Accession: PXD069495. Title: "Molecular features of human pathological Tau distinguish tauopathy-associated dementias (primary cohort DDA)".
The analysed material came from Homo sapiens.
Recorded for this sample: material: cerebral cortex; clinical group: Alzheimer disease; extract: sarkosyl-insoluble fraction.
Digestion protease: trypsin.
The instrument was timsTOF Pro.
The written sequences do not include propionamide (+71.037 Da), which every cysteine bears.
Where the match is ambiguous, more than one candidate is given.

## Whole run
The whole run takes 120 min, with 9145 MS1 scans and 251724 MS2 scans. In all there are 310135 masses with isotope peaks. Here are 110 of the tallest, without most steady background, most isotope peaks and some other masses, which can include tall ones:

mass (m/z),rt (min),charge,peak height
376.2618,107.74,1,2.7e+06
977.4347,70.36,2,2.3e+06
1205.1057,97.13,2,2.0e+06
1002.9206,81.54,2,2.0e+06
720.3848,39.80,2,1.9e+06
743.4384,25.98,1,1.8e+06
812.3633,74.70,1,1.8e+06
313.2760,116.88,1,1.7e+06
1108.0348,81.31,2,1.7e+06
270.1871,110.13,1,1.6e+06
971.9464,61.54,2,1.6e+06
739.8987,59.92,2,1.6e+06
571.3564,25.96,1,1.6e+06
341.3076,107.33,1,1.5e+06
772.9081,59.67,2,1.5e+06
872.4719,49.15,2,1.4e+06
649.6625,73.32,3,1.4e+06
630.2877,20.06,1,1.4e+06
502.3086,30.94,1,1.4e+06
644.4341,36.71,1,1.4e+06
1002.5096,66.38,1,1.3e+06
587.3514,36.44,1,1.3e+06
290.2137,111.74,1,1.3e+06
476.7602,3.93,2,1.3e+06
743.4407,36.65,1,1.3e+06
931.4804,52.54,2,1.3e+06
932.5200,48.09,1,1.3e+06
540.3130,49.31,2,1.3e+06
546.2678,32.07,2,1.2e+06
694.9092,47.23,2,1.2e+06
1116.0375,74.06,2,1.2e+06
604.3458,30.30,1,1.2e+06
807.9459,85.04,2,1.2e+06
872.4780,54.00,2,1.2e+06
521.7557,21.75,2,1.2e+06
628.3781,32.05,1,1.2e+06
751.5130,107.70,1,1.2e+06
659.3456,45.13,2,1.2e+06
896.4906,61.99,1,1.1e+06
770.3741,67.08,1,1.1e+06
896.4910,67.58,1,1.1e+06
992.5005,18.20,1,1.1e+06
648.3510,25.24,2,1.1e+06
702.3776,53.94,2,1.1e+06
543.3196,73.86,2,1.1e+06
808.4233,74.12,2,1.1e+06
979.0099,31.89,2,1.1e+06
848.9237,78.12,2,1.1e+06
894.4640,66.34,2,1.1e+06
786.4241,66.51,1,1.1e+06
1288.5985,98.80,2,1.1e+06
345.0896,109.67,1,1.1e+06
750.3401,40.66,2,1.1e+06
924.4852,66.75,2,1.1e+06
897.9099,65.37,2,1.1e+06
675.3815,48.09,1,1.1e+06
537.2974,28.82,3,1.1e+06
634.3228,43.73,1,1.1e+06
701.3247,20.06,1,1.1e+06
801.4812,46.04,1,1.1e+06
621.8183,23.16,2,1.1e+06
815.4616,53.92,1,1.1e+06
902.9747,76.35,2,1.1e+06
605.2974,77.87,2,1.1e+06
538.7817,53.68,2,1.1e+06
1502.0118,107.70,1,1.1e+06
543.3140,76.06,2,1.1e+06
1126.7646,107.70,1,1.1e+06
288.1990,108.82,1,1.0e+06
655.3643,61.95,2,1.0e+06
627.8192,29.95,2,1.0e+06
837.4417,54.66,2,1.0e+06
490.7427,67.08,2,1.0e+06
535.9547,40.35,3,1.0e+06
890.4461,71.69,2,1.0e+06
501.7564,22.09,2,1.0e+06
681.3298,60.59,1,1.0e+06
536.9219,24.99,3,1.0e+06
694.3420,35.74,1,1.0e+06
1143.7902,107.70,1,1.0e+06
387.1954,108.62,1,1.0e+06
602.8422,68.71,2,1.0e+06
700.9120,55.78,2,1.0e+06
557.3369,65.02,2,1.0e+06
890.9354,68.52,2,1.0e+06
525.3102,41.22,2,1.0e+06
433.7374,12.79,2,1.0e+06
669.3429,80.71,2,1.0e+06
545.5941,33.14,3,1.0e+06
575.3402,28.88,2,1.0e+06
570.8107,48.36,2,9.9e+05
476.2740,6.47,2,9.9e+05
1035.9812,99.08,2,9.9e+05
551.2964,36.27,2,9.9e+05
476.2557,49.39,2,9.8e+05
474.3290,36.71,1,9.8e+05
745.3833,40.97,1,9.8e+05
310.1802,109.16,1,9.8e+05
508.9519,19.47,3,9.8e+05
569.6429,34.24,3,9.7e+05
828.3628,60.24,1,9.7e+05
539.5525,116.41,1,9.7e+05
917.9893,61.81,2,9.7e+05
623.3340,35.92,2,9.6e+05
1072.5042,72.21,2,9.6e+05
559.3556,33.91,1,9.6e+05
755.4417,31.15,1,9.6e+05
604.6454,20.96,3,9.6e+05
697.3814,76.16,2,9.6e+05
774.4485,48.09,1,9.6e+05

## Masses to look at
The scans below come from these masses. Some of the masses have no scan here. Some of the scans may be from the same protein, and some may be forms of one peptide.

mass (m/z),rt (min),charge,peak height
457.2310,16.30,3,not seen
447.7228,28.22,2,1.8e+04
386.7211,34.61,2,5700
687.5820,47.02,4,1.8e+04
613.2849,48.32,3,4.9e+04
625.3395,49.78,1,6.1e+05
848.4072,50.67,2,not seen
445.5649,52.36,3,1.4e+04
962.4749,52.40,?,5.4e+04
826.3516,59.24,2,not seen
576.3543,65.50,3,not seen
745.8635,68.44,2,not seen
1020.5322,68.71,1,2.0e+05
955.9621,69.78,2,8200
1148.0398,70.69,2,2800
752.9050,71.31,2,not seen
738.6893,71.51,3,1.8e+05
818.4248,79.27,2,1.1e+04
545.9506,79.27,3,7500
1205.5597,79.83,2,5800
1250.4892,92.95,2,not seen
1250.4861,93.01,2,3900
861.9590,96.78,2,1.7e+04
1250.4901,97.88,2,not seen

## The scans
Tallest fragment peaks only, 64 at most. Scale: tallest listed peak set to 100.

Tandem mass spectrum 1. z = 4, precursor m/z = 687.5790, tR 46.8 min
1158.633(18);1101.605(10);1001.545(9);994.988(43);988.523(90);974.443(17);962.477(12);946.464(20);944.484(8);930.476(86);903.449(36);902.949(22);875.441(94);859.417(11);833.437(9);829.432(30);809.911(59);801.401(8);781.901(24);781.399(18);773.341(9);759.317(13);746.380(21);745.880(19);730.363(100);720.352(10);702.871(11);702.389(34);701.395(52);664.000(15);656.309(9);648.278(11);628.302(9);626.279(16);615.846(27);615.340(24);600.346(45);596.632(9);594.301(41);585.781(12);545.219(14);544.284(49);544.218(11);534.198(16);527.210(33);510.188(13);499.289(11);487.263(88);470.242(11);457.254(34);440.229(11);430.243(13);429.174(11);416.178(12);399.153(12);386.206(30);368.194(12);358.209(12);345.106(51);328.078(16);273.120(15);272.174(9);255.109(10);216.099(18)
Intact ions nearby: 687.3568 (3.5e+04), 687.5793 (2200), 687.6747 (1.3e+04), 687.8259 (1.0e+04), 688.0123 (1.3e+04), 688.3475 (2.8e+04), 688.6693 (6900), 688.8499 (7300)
Matched peaks: 272.174: y2+, 615.340: y10++, 745.880: y12++, 781.399: y13++, 809.911: y14++, 902.949: y15++, 946.464: y16++, 994.988: y17++, 216.099: b2+, 534.198: b5+, 759.317: b7+, 801.401: y14-NH3++, 615.846: y10++ M+1, 746.380: y12++ M+1, 781.901: y13++ M+1, 903.449: y15++ M+1
Top hit: SQSCGPQPSWGASCPELRPHVEPR
Posterior probability: 90%
Source protein: Keratinocyte proline-rich protein (KPRP, Q5T749) (or a close relative), a common contaminant

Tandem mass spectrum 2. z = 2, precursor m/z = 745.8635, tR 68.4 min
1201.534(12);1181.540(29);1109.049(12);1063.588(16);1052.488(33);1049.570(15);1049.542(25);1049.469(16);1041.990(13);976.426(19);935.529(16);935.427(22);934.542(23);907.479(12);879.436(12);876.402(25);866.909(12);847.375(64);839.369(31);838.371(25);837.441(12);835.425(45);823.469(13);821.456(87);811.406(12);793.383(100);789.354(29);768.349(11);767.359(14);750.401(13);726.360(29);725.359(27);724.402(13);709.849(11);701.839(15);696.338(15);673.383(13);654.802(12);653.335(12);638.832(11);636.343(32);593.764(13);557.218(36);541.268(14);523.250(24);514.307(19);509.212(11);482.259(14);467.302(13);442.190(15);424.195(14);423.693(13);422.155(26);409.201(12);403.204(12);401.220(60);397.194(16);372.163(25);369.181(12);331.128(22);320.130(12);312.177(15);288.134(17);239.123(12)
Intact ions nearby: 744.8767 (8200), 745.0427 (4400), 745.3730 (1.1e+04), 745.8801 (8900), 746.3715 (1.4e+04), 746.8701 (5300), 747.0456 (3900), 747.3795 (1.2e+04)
Matched peaks: no ion series assigned
Top hit: unknown

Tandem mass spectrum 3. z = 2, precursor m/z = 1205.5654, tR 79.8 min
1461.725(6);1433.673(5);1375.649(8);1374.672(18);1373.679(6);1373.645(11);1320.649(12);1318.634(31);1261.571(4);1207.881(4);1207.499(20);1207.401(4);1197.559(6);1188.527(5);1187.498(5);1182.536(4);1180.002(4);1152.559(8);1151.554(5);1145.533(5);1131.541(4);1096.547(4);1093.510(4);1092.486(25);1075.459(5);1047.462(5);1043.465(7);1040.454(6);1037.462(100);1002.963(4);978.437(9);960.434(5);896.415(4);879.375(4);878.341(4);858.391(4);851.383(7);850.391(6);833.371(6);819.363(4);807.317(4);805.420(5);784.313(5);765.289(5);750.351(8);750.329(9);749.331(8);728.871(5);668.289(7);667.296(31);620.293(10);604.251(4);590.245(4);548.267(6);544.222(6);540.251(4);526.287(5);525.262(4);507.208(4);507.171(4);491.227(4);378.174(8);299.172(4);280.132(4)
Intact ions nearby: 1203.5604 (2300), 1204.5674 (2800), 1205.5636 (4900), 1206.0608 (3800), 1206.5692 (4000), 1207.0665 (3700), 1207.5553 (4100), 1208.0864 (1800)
Matched peaks: 667.296: y5+, 1037.462: y8+, 1318.634: y11+, 507.208: b4+, 620.293: b5+, 749.331: b6+, 850.391: b7+, 978.437: b8+, 1092.486: b9+, 1373.645: b12+, 960.434: b8-H2O+, 1075.459: b9-NH3+
Top hit: EVDYLETQNPALPCVEFDEK
Posterior probability: 90%
Source protein: Olfactomedin-like protein 3 (OLFML3, Q9NRN5)

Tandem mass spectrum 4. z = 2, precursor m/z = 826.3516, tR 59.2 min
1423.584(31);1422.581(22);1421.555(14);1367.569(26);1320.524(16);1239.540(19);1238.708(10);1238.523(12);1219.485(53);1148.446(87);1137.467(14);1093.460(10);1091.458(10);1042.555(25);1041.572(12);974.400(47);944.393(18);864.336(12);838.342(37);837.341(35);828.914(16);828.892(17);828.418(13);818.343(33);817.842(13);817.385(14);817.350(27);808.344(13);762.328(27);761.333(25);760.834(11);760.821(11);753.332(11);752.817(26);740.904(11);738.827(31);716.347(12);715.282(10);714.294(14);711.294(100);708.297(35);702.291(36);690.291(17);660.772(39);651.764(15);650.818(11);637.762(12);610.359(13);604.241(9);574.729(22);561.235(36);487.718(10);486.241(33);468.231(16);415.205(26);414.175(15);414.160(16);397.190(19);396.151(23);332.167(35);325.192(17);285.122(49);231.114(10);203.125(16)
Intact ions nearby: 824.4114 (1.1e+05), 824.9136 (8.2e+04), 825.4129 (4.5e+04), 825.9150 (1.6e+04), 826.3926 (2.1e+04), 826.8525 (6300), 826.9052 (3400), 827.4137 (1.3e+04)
Matched peaks: 285.122: y2+, 414.160: y3+, 561.235: y4+, 708.297: y5+, 837.341: y6+, 974.400: y7+, 1148.446: y8+, 574.729: y8++, 1219.485: y9+, 1320.524: y10+, 660.772: y10++, 1421.555: y11+, 711.294: y11++, 760.834: y12++, 231.114: b2+, 332.167: b3+, 944.393: b8+, 1091.458: b9+, 1238.523: b10+, 1367.569: b11+, 752.817: b12++, 396.151: y3-H2O+, 690.291: y5-H2O+, 651.764: y10-H2O++, 702.291: y11-H2O++, 415.205: b4-H2O+, 486.241: b5-H2O+, 817.350: prec-H2O++, 817.842: prec-NH3++, 414.175: internal-HEF, 838.342: y6+ M+1
Top hit: MVTTACHEFFEHE
Posterior probability: 99%
Source protein: Protein S100-B (S100B, P04271)

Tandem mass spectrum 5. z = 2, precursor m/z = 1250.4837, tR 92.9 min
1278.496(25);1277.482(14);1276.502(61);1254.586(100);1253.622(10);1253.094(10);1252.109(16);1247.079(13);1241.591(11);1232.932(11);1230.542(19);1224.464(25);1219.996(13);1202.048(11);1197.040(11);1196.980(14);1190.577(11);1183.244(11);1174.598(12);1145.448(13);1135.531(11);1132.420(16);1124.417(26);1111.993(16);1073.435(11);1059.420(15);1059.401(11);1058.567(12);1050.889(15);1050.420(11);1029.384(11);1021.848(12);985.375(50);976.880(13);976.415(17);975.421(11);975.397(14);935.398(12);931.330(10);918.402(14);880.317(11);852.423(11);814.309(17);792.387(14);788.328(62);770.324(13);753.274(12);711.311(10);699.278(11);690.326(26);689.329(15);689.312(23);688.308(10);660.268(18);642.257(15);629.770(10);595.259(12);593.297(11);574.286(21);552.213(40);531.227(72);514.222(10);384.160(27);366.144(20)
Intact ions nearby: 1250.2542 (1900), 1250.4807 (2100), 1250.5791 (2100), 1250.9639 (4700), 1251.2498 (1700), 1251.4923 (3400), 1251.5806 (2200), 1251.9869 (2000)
Matched peaks: 384.160: y3+, 531.227: y4+, 660.268: y5+, 788.328: y6+, 935.398: y7+, 1050.420: y8+, 1224.464: y9+, 574.286: b5+, 689.312: b6+, 918.402: b8+, 975.397: b9+, 1276.502: b12+, 642.257: y5-H2O+, 770.324: y6-H2O+, 552.213: internal-QEFM(ox)
Top hit: VMETLDNDGDGECDFQEFM(ox)AF
Posterior probability: 99%
Source protein: Protein S100-B (S100B, P04271)

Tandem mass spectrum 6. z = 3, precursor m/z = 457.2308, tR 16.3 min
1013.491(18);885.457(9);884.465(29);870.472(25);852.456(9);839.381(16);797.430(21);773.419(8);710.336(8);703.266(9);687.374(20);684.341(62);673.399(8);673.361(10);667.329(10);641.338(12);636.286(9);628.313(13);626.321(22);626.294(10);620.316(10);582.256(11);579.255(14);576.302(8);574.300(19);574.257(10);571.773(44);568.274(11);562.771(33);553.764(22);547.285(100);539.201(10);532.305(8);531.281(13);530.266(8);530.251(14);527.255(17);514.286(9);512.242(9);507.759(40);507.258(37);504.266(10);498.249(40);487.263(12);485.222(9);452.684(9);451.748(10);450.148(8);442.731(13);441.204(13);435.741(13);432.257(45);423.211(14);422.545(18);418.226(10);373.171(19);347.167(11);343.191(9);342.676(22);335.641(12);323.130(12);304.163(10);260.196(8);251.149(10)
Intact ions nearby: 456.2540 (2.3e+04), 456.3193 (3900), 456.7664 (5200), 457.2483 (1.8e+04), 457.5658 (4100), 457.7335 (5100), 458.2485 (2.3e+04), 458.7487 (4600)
Matched peaks: 304.163: y2+, 432.257: y3+, 547.285: y4+, 684.341: y5+, 342.676: y5++, 797.430: y6+, 884.465: y7+, 442.731: y7++, 1013.491: y8+, 507.258: y8++, 571.773: y9++, 628.313: y10++, 530.251: y4-NH3+, 498.249: y8-H2O++, 562.771: y9-H2O++, 251.149: internal-LH, 373.171: internal-DKE, 507.759: y8++ M+1
Top hit: NLEESLHDKER
Posterior probability: 99%
Source protein: Liprin-alpha-2 (PPFIA2, O75334)

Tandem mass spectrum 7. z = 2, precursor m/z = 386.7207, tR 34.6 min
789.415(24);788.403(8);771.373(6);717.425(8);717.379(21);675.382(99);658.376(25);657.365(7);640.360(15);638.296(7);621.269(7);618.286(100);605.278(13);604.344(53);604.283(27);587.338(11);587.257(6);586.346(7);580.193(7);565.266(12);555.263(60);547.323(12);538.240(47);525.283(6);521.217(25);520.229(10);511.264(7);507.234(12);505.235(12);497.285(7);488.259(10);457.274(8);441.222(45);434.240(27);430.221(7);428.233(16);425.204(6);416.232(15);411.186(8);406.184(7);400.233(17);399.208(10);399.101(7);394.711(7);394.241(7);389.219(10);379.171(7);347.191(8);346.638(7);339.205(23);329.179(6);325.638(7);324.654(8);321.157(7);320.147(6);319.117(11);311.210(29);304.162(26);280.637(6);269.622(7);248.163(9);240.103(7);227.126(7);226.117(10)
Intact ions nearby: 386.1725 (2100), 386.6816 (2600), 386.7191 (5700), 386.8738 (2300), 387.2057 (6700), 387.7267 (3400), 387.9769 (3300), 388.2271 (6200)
Matched peaks: 248.163: y2+, 434.240: y3+, 547.323: y4+, 604.344: y5+, 675.382: y6+, 226.117: b3+, 339.205: b4+, 525.283: b5+, 416.232: y3-H2O+, 657.365: y6-H2O+, 311.210: a4+, 497.285: a5+
Top hit: PAGLWTK
Posterior probability: 98%
Source protein: Olfactomedin-like protein 3 (OLFML3, Q9NRN5)

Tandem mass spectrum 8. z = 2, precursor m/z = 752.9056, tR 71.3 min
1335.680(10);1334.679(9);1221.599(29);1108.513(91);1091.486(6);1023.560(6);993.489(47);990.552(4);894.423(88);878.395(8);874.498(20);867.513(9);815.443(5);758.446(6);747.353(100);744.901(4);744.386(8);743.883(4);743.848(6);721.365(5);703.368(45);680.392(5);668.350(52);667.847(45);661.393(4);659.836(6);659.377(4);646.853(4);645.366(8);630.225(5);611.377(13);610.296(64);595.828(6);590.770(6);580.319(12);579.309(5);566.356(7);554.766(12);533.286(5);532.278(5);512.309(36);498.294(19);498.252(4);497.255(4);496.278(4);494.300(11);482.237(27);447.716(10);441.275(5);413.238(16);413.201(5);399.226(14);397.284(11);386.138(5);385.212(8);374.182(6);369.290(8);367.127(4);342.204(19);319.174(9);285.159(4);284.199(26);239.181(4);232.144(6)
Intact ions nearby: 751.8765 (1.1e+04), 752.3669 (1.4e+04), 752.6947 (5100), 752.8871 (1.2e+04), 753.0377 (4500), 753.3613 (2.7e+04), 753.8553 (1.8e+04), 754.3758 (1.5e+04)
Matched peaks: 232.144: y2+, 319.174: y3+, 482.237: y4+, 610.296: y5+, 747.353: y6+, 374.182: y6++, 894.423: y7+, 447.716: y7++, 993.489: y8+, 497.255: y8++, 1108.513: y9+, 554.766: y9++, 1221.599: y10+, 1334.679: y11+, 667.847: y11++, 703.368: y12++, 284.199: b3+, 397.284: b4+, 512.309: b5+, 611.377: b6+, 758.446: b7+, 1023.560: b9+, 1091.486: y9-NH3+, 494.300: b5-H2O+, 743.883: prec-H2O++, 744.386: prec-NH3++, 342.204: internal-LID, 413.238: internal-ALID, 668.350: y11++ M+1, 1335.680: y11+ M+1
Top hit: VALIDVFHQYSGR
Posterior probability: 99%
Source protein: Protein S100-B (S100B, P04271)

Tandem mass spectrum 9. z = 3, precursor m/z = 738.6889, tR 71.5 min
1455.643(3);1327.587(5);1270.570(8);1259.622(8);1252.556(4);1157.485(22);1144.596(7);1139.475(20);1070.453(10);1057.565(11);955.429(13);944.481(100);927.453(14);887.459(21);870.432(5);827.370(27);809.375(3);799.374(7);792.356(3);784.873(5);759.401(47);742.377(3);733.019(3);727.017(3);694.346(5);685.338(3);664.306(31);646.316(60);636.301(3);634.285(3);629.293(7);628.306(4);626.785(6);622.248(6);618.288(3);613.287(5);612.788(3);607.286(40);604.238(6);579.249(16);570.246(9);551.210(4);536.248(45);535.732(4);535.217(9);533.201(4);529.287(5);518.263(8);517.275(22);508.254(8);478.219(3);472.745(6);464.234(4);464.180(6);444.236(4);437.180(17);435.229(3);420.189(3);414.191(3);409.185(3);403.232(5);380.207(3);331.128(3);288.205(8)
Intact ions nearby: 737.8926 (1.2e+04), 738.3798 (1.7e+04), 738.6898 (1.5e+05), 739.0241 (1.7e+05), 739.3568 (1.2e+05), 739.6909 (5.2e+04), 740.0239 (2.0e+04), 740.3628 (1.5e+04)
Matched peaks: no ion series assigned
Top hit: none found

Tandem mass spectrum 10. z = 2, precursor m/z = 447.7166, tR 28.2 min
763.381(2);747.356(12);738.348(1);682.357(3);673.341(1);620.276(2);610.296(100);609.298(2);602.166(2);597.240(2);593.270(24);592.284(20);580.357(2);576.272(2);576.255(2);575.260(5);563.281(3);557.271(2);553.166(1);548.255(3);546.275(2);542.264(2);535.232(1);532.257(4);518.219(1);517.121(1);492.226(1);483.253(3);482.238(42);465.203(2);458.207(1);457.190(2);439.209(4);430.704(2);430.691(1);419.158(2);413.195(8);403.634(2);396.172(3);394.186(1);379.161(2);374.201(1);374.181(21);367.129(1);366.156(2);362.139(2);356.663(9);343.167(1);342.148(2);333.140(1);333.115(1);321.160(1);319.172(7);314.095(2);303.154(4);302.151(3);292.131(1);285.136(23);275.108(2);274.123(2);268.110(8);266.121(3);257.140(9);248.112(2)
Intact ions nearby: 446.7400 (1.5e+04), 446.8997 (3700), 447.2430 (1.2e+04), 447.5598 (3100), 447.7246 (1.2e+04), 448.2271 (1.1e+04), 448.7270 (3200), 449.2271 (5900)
Relative to scan 8, the neutral mass is about 610.38 Da lighter. The peaks in common include scan 8's y3+, y4+, y5+, y6+ and y6++.
Matched peaks: 319.172: y3+, 482.238: y4+, 610.296: y5+, 747.356: y6+, 374.181: y6++, 285.136: b2+, 413.195: b3+, 576.255: b4+, 302.151: y3-NH3+, 592.284: y5-H2O+, 593.270: y5-NH3+, 396.172: b3-NH3+, 257.140: a2+, 292.131: internal-QY, 379.161: internal-QYS
Top hit: FHQYSGR
Posterior probability: 95%
Source protein: Protein S100-B (S100B, P04271)

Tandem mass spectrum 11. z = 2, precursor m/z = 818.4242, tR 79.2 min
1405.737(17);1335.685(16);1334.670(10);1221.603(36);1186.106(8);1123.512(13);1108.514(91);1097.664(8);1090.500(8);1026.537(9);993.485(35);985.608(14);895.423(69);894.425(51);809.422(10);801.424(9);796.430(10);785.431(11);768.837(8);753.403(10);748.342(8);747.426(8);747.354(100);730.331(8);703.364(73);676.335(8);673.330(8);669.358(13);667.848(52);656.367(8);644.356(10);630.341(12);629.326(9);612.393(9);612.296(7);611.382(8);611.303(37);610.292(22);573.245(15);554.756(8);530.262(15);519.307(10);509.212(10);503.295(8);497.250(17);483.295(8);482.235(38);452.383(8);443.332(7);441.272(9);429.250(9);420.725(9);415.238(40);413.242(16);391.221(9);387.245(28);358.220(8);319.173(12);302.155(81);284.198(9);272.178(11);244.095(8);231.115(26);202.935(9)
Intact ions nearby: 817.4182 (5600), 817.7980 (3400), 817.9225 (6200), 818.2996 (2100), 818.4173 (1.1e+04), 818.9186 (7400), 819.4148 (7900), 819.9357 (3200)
Against scan 8, the neutral mass is about 131.04 Da heavier. Shared peaks include that scan's y8+, y8++, y9+, y9++, y10+, y11+, y11++ and y12++. Shifted by that mass: scan 8's b3+ to 415.238 (b4+ here).
Matched peaks: 319.173: y3+, 482.235: y4+, 610.292: y5+, 747.354: y6+, 894.425: y7+, 993.485: y8+, 497.250: y8++, 1108.514: y9+, 554.756: y9++, 1221.603: y10+, 611.303: y10++, 1334.670: y11+, 667.848: y11++, 1405.737: y12+, 703.364: y12++, 231.115: b2+, 302.155: b3+, 415.238: b4+, 1026.537: b9+, 730.331: y6-NH3+, 1090.500: y9-H2O+, 387.245: a4+, 809.422: prec-H2O++, 284.198: internal-VAL, 413.242: internal-ALID, 441.272: internal-LIDV
Top hit: MVALIDVFHQYSGR
Posterior probability: 99%
Source protein: Protein S100-B (S100B, P04271)

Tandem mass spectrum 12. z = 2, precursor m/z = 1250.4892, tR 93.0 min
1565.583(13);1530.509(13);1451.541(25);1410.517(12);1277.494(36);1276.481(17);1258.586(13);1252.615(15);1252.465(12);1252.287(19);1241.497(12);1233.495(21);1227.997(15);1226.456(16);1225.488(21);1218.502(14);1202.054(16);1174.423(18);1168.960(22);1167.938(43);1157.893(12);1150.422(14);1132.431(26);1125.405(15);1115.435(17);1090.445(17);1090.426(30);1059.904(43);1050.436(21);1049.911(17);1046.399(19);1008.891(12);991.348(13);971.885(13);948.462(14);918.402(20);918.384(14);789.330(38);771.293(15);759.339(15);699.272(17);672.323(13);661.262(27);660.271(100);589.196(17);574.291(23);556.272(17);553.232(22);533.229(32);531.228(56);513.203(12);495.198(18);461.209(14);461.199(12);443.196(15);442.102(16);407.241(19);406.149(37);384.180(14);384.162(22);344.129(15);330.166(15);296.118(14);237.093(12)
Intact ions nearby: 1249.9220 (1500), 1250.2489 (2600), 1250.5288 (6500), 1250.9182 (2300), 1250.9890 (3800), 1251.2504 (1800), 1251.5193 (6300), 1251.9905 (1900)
Same precursor as scan 5 and at about the same time. Recurring here: that scan's b5+, b8+, b12+, y3+, y4+, y5+ and y8+.
Matched peaks: 384.162: y3+, 531.228: y4+, 660.271: y5+, 1050.436: y8+, 1410.517: y11+, 461.209: b4+, 574.291: b5+, 918.384: b8+, 1090.445: b10+, 1276.481: b12+, 1565.583: b14+, 771.293: y6-NH3+, 443.196: b4-H2O+, 556.272: b5-H2O+, 1241.497: prec-H2O++, 330.166: internal-TLD
Top hit: VMETLDNDGDGECDFQEFM(ox)AF
Posterior probability: 99%
Source protein: Protein S100-B (S100B, P04271)

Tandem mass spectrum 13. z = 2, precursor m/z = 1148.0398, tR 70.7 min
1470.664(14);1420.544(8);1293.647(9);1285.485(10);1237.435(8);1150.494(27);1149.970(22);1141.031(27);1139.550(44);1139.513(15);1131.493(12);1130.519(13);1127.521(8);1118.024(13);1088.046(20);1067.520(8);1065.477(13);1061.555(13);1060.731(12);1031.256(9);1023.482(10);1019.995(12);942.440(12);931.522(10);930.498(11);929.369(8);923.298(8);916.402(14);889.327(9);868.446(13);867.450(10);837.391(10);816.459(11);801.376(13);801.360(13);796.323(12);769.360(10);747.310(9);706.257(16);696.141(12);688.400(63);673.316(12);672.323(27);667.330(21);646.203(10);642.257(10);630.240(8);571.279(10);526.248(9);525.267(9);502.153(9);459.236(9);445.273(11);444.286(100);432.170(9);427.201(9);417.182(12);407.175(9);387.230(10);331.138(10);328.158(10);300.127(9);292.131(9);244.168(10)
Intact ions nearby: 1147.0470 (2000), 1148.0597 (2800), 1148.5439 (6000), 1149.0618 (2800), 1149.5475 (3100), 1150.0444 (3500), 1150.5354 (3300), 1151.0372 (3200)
Matched peaks: 444.286: y4+, 688.400: y6+, 816.459: y7+, 930.498: y8+, 1293.647: y11+, 672.323: b6+, 801.360: b7+, 525.267: b5-H2O+, 526.248: b5-NH3+, 1131.493: b10-H2O+, 1139.513: prec-NH3++
Top hit: ESVVQEENSFSENQPFPSLK
Posterior probability: 90%
Source protein: Glycerophosphocholine phosphodiesterase GPCPD1 (GPCPD1, Q9NPB8)

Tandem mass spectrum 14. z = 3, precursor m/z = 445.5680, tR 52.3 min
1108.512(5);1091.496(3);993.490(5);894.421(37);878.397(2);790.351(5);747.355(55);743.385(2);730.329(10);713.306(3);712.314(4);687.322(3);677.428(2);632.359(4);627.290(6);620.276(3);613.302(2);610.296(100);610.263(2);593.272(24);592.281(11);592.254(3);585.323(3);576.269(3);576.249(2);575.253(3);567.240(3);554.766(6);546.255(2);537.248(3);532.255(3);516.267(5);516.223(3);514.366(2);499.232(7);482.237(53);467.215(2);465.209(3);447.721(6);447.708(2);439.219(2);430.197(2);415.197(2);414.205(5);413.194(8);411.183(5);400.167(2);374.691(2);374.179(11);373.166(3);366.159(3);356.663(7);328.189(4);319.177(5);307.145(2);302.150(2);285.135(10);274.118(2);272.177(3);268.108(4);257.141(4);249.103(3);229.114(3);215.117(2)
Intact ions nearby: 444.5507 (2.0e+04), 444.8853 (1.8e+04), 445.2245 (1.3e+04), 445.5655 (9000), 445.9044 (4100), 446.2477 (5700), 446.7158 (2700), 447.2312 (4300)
Compared with scan 8, the neutral mass is about 170.11 Da lighter. The peaks in common include scan 8's y5+, y6+, y6++, y7+, y7++, y8+, y9+ and y9++.
Matched peaks: 319.177: y3+, 482.237: y4+, 610.296: y5+, 747.355: y6+, 374.179: y6++, 894.421: y7+, 447.721: y7++, 993.490: y8+, 1108.512: y9+, 554.766: y9++, 215.117: y2-NH3+, 302.150: y3-NH3+, 465.209: y4-NH3+, 592.281: y5-H2O+, 593.272: y5-NH3+, 730.329: y6-NH3+, 1091.496: y9-NH3+, 546.255: y9-NH3++, 257.141: internal-FH-CO, 285.135: internal-FH, 328.189: internal-IDV, 413.194: internal-FHQ, 499.232: internal-DVFH, 516.223: internal-HQYS
Top hit: LIDVFHQYSGR
Posterior probability: 99%
Source protein: Protein S100-B (S100B, P04271)

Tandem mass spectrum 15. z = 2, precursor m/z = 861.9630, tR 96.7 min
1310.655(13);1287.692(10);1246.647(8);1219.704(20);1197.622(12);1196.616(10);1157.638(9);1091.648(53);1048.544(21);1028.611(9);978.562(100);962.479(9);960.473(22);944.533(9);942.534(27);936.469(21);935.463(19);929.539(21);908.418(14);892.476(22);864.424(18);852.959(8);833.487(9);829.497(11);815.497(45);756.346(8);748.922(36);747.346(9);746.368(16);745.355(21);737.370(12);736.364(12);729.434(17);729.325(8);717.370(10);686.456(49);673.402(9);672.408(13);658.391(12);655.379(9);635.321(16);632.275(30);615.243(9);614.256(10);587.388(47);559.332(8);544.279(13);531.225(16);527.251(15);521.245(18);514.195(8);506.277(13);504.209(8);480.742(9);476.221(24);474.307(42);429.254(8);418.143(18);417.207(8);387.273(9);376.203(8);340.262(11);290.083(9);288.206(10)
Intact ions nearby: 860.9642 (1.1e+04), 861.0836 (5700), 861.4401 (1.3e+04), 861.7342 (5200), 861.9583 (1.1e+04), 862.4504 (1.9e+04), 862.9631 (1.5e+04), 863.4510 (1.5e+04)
Matched peaks: no ion series assigned
Top hit: not identified
A peptide near this m/z would explain some peaks: ILLANFLAQTEALM(ox)R [z=2] - 340.262: b3+, 506.277: y4+, 635.321: y5+, 672.408: b6+, 736.364: y6+, 864.424: y7+, 935.463: y8+, 1048.544: y9+

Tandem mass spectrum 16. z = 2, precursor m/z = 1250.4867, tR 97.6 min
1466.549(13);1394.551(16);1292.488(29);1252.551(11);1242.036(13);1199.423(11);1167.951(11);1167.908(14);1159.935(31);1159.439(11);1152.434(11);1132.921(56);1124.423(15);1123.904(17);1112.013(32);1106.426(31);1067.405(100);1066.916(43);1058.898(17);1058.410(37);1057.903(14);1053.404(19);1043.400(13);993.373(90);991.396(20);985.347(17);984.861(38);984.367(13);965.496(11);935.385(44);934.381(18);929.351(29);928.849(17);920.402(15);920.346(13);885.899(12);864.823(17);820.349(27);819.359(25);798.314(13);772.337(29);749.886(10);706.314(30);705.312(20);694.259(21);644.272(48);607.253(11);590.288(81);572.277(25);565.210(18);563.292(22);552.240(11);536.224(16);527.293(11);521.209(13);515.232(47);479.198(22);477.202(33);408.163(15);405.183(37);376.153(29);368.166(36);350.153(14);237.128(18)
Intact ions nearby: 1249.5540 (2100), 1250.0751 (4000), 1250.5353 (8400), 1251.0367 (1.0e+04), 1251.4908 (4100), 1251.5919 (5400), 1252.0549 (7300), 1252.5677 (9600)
Matched peaks: 237.128: y2+, 368.166: y3+, 515.232: y4+, 644.272: y5+, 772.337: y6+, 1394.551: y11+, 376.153: b3+, 477.202: b4+, 590.288: b5+, 705.312: b6+, 819.359: b7+, 934.381: b8+, 991.396: b9+, 1106.426: b10+, 1292.488: b12+, 1466.549: b13+, 350.153: y3-H2O+, 572.277: b5-H2O+, 479.198: internal-EFMA, 565.210: internal-CDFQ
Top hit: VM(ox)ETLDNDGDGECDFQEFMAF
Posterior probability: 99%
Source protein: Protein S100-B (S100B, P04271)

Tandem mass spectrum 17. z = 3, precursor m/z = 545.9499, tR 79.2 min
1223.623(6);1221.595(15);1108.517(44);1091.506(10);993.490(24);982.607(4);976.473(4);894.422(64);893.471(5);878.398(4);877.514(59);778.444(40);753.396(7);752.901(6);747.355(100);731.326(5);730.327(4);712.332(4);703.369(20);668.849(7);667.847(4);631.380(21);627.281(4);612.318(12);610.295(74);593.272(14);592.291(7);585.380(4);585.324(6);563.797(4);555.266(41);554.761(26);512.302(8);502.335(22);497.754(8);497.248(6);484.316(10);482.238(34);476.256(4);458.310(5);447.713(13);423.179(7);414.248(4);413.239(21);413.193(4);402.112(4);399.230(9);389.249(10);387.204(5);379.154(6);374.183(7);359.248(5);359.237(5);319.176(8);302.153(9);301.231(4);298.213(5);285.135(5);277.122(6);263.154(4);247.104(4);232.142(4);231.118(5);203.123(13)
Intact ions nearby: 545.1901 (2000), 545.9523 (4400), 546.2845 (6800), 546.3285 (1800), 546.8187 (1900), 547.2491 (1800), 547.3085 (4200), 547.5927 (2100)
Same neutral mass as scan 11, in a different charge state and at about the same time. The peaks in common include scan 11's y7+, y8+, y8++, y9+, y9++, y10+, y11++ and y12++.
Matched peaks: 232.142: y2+, 319.176: y3+, 482.238: y4+, 610.295: y5+, 747.355: y6+, 374.183: y6++, 894.422: y7+, 447.713: y7++, 993.490: y8+, 497.248: y8++, 1108.517: y9+, 554.761: y9++, 1221.595: y10+, 667.847: y11++, 703.369: y12++, 752.901: y13++, 231.118: b2+, 302.153: b3+, 592.291: y5-H2O+, 593.272: y5-NH3+, 730.327: y6-NH3+, 976.473: y8-NH3+, 1091.506: y9-NH3+, 203.123: a2+, 285.135: internal-FH, 298.213: internal-ALI, 413.193: internal-FHQ, 413.239: internal-ALID, 753.396: y13++ M+1
Top hit: MVALIDVFHQYSGR
Posterior probability: 99%
Source protein: Protein S100-B (S100B, P04271)

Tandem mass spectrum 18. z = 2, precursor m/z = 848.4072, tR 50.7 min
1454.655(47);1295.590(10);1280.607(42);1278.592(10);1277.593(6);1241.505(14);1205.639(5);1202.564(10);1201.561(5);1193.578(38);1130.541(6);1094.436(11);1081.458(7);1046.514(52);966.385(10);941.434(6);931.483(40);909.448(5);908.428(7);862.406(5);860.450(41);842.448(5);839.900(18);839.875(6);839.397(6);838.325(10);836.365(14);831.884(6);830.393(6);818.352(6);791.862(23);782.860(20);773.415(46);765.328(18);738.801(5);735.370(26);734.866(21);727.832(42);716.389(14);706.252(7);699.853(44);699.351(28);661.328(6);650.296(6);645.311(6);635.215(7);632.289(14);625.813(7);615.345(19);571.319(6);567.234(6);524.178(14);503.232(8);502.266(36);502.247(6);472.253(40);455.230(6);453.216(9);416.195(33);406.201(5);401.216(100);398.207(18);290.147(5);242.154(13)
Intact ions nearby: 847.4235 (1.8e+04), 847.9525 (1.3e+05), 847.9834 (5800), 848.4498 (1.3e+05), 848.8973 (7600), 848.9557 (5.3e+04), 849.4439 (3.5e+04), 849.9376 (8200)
Matched peaks: 401.216: y3+, 502.266: y4+, 615.345: y5+, 716.389: y6+, 773.415: y7+, 860.450: y8+, 931.483: y9+, 1046.514: y10+, 1193.578: y11+, 1280.607: y12+, 1454.655: y13+, 727.832: y13++, 791.862: y14++, 242.154: b2+, 416.195: b3+, 503.232: b4+, 650.296: b5+, 765.328: b6+, 836.365: b7+, 1081.458: b10+, 1295.590: b12+, 842.448: y8-H2O+, 782.860: y14-H2O++, 632.289: b5-H2O+, 818.352: b7-H2O+, 1277.593: b12-H2O+, 839.397: prec-H2O++, 839.900: prec-NH3++, 524.178: internal-CSFD, 1278.592: b12-H2O+ M+1
Top hit: IQCSFDASGTLTPER
Posterior probability: 99%
Source protein: Olfactomedin-like protein 3 (OLFML3, Q9NRN5)

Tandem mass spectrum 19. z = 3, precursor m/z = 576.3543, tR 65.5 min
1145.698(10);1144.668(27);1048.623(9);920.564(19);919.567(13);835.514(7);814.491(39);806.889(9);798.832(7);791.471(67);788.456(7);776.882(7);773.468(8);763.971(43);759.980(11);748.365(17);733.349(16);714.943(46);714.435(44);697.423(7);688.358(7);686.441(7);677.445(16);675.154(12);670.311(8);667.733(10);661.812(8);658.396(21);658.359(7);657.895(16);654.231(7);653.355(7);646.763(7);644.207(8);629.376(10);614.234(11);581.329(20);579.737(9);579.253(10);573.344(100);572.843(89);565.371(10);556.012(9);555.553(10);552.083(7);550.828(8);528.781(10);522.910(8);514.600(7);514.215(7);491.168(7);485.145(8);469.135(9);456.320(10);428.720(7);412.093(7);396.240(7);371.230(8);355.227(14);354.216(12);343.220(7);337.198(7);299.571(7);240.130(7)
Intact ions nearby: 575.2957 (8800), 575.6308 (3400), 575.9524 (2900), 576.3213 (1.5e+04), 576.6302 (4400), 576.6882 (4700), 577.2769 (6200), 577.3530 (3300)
Matched peaks: 581.329: y5+, 791.471: y7+, 396.240: y7++, 919.567: y8+, 1144.668: y10+, 572.843: y10++, 629.376: y11++, 657.895: y12++, 714.435: y13++, 763.971: y14++, 814.491: y15++, 773.468: y7-H2O+, 565.371: b6-H2O+, 354.216: internal-PQK, 371.230: internal-TVLG, 573.344: y10++ M+1, 658.396: y12++ M+1, 714.943: y13++ M+1
Top hit: VTVLGIPQKPIITGYK
Posterior probability: 99%
Source protein: Cell adhesion molecule 3 (CADM3, Q8N126)

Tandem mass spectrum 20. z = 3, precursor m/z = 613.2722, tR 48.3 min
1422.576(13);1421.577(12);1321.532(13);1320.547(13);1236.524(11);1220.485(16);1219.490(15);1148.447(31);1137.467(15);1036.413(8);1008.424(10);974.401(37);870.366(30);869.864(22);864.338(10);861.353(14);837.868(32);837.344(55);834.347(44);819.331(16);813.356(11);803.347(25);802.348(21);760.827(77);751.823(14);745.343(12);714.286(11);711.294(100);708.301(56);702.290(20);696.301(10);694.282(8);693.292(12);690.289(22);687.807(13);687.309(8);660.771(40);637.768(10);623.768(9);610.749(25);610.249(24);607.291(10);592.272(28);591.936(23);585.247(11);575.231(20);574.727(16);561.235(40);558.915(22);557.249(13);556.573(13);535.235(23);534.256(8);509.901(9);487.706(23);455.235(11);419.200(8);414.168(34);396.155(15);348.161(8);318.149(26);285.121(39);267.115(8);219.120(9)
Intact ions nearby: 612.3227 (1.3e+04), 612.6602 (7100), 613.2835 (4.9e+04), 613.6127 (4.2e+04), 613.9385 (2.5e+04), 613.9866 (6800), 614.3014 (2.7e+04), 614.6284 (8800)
Against scan 4, this peptide measures about 186.11 Da heavier. Shared peaks include that scan's y8+, y8++, y9+, y10+, y10++, y11+, y11++ and y12++.
Matched peaks: 285.121: y2+, 414.168: y3+, 561.235: y4+, 708.301: y5+, 837.344: y6+, 974.401: y7+, 487.706: y7++, 1148.447: y8+, 574.727: y8++, 1219.490: y9+, 610.249: y9++, 1320.547: y10+, 660.771: y10++, 1421.577: y11+, 711.294: y11++, 760.827: y12++, 834.347: y13++, 869.864: y14++, 318.149: b3+, 396.155: y3-H2O+, 690.289: y5-H2O+, 819.331: y6-H2O+, 702.290: y11-H2O++, 751.823: y12-H2O++, 802.348: y13-CH4SO++, 837.868: y14-CH4SO++, 591.936: prec-CH4SO+++, 348.161: internal-M(ox)VT, 419.200: internal-AM(ox)VT, 575.231: y8++ M+1, 592.272: prec-CH4SO+++ M+1, 610.749: y9++ M+1, 870.366: y14++ M+1, 1220.485: y9+ M+1, 1422.576: y11+ M+1
Top hit: VAM(ox)VTTACHEFFEHE
Posterior probability: 99%
Source protein: Protein S100-B (S100B, P04271)

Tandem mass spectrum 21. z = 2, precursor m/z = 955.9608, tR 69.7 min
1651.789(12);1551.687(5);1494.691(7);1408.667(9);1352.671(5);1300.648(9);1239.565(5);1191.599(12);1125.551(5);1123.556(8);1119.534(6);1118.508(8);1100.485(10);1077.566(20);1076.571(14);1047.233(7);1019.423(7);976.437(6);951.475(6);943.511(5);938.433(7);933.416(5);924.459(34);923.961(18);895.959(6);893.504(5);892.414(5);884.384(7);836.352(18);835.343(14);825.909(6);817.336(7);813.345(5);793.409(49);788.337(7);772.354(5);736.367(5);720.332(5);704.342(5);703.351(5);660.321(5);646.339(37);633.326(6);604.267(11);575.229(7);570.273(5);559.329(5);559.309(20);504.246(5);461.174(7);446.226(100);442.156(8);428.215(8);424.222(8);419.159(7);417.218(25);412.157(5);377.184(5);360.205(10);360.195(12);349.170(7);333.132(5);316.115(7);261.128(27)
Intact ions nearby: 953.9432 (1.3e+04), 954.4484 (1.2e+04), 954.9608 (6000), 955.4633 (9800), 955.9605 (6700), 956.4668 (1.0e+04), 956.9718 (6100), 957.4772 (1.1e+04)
Matched peaks: 349.170: y3+, 446.226: y4+, 559.309: y5+, 646.339: y6+, 793.409: y7+, 1076.571: y10+, 1191.599: y11+, 704.342: y13++, 1494.691: y14+, 1551.687: y15+, 825.909: y16++, 261.128: b2+, 360.195: b3+, 417.218: b4+, 504.246: b5+, 720.332: b7+, 835.343: b8+, 1019.423: b10+, 1118.508: b11+, 428.215: y4-H2O+, 817.336: b8-H2O+, 1100.485: b11-H2O+, 923.961: prec-CH4SO++, 924.459: prec-CH4SO++ M+1
Top hit: IM(ox)VGSTDDPSVFSLPDSK
Posterior probability: 99%
Source protein: 5'-AMP-activated protein kinase subunit beta-2 (PRKAB2, O43741)

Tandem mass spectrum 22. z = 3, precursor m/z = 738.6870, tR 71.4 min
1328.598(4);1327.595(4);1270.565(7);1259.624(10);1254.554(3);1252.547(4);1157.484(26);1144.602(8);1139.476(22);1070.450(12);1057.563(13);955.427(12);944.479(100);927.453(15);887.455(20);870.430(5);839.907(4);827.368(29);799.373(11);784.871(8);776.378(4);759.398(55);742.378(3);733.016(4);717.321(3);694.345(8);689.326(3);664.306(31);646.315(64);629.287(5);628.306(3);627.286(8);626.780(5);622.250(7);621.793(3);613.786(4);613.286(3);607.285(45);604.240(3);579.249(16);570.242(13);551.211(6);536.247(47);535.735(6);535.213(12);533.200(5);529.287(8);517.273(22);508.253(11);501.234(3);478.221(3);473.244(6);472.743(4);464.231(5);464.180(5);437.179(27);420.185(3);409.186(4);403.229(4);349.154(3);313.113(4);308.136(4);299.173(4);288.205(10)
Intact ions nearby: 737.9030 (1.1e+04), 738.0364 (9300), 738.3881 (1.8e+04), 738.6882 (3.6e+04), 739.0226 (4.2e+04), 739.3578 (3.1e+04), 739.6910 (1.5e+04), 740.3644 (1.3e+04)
Matched peaks: no ion series assigned
Top hit: not identified

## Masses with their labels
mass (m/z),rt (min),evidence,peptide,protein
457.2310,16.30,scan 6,NLEESLHDKER,PPFIA2
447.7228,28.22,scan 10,FHQYSGR,S100B
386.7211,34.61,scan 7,PAGLWTK,OLFML3
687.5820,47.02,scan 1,SQSCGPQPSWGASCPELRPHVEPR,"KPRP (or a close relative), a contaminant"
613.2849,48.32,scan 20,VAM(ox)VTTACHEFFEHE,S100B
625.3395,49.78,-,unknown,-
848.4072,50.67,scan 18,IQCSFDASGTLTPER,OLFML3
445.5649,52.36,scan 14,LIDVFHQYSGR,S100B
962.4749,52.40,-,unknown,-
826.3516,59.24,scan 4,MVTTACHEFFEHE,S100B
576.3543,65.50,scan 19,VTVLGIPQKPIITGYK,CADM3
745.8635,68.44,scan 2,unknown,-
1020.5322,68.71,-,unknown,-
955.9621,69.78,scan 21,IM(ox)VGSTDDPSVFSLPDSK,PRKAB2
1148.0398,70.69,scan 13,ESVVQEENSFSENQPFPSLK,GPCPD1
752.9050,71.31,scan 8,VALIDVFHQYSGR,S100B
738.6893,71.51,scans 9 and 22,unknown,-
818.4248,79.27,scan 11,MVALIDVFHQYSGR,S100B
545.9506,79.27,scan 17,MVALIDVFHQYSGR,S100B
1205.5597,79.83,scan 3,EVDYLETQNPALPCVEFDEK,OLFML3
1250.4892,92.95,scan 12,VMETLDNDGDGECDFQEFM(ox)AF,S100B
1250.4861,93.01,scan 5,VMETLDNDGDGECDFQEFM(ox)AF,S100B
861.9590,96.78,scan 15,unknown,-
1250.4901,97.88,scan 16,VM(ox)ETLDNDGDGECDFQEFMAF,S100B

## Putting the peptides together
- Scans 3, 7 and 18: 3 peptides of Olfactomedin-like protein 3 (OLFML3, Q9NRN5). These scans cover residues 93-112, 154-160 and 345-359 of its 406 residues.
- Scans 4, 5, 8, 10, 11, 12, 14, 16, 17 and 20: 7 peptides of Protein S100-B (S100B, P04271). These scans cover residues 8-21 and 57-92 of its 92 residues.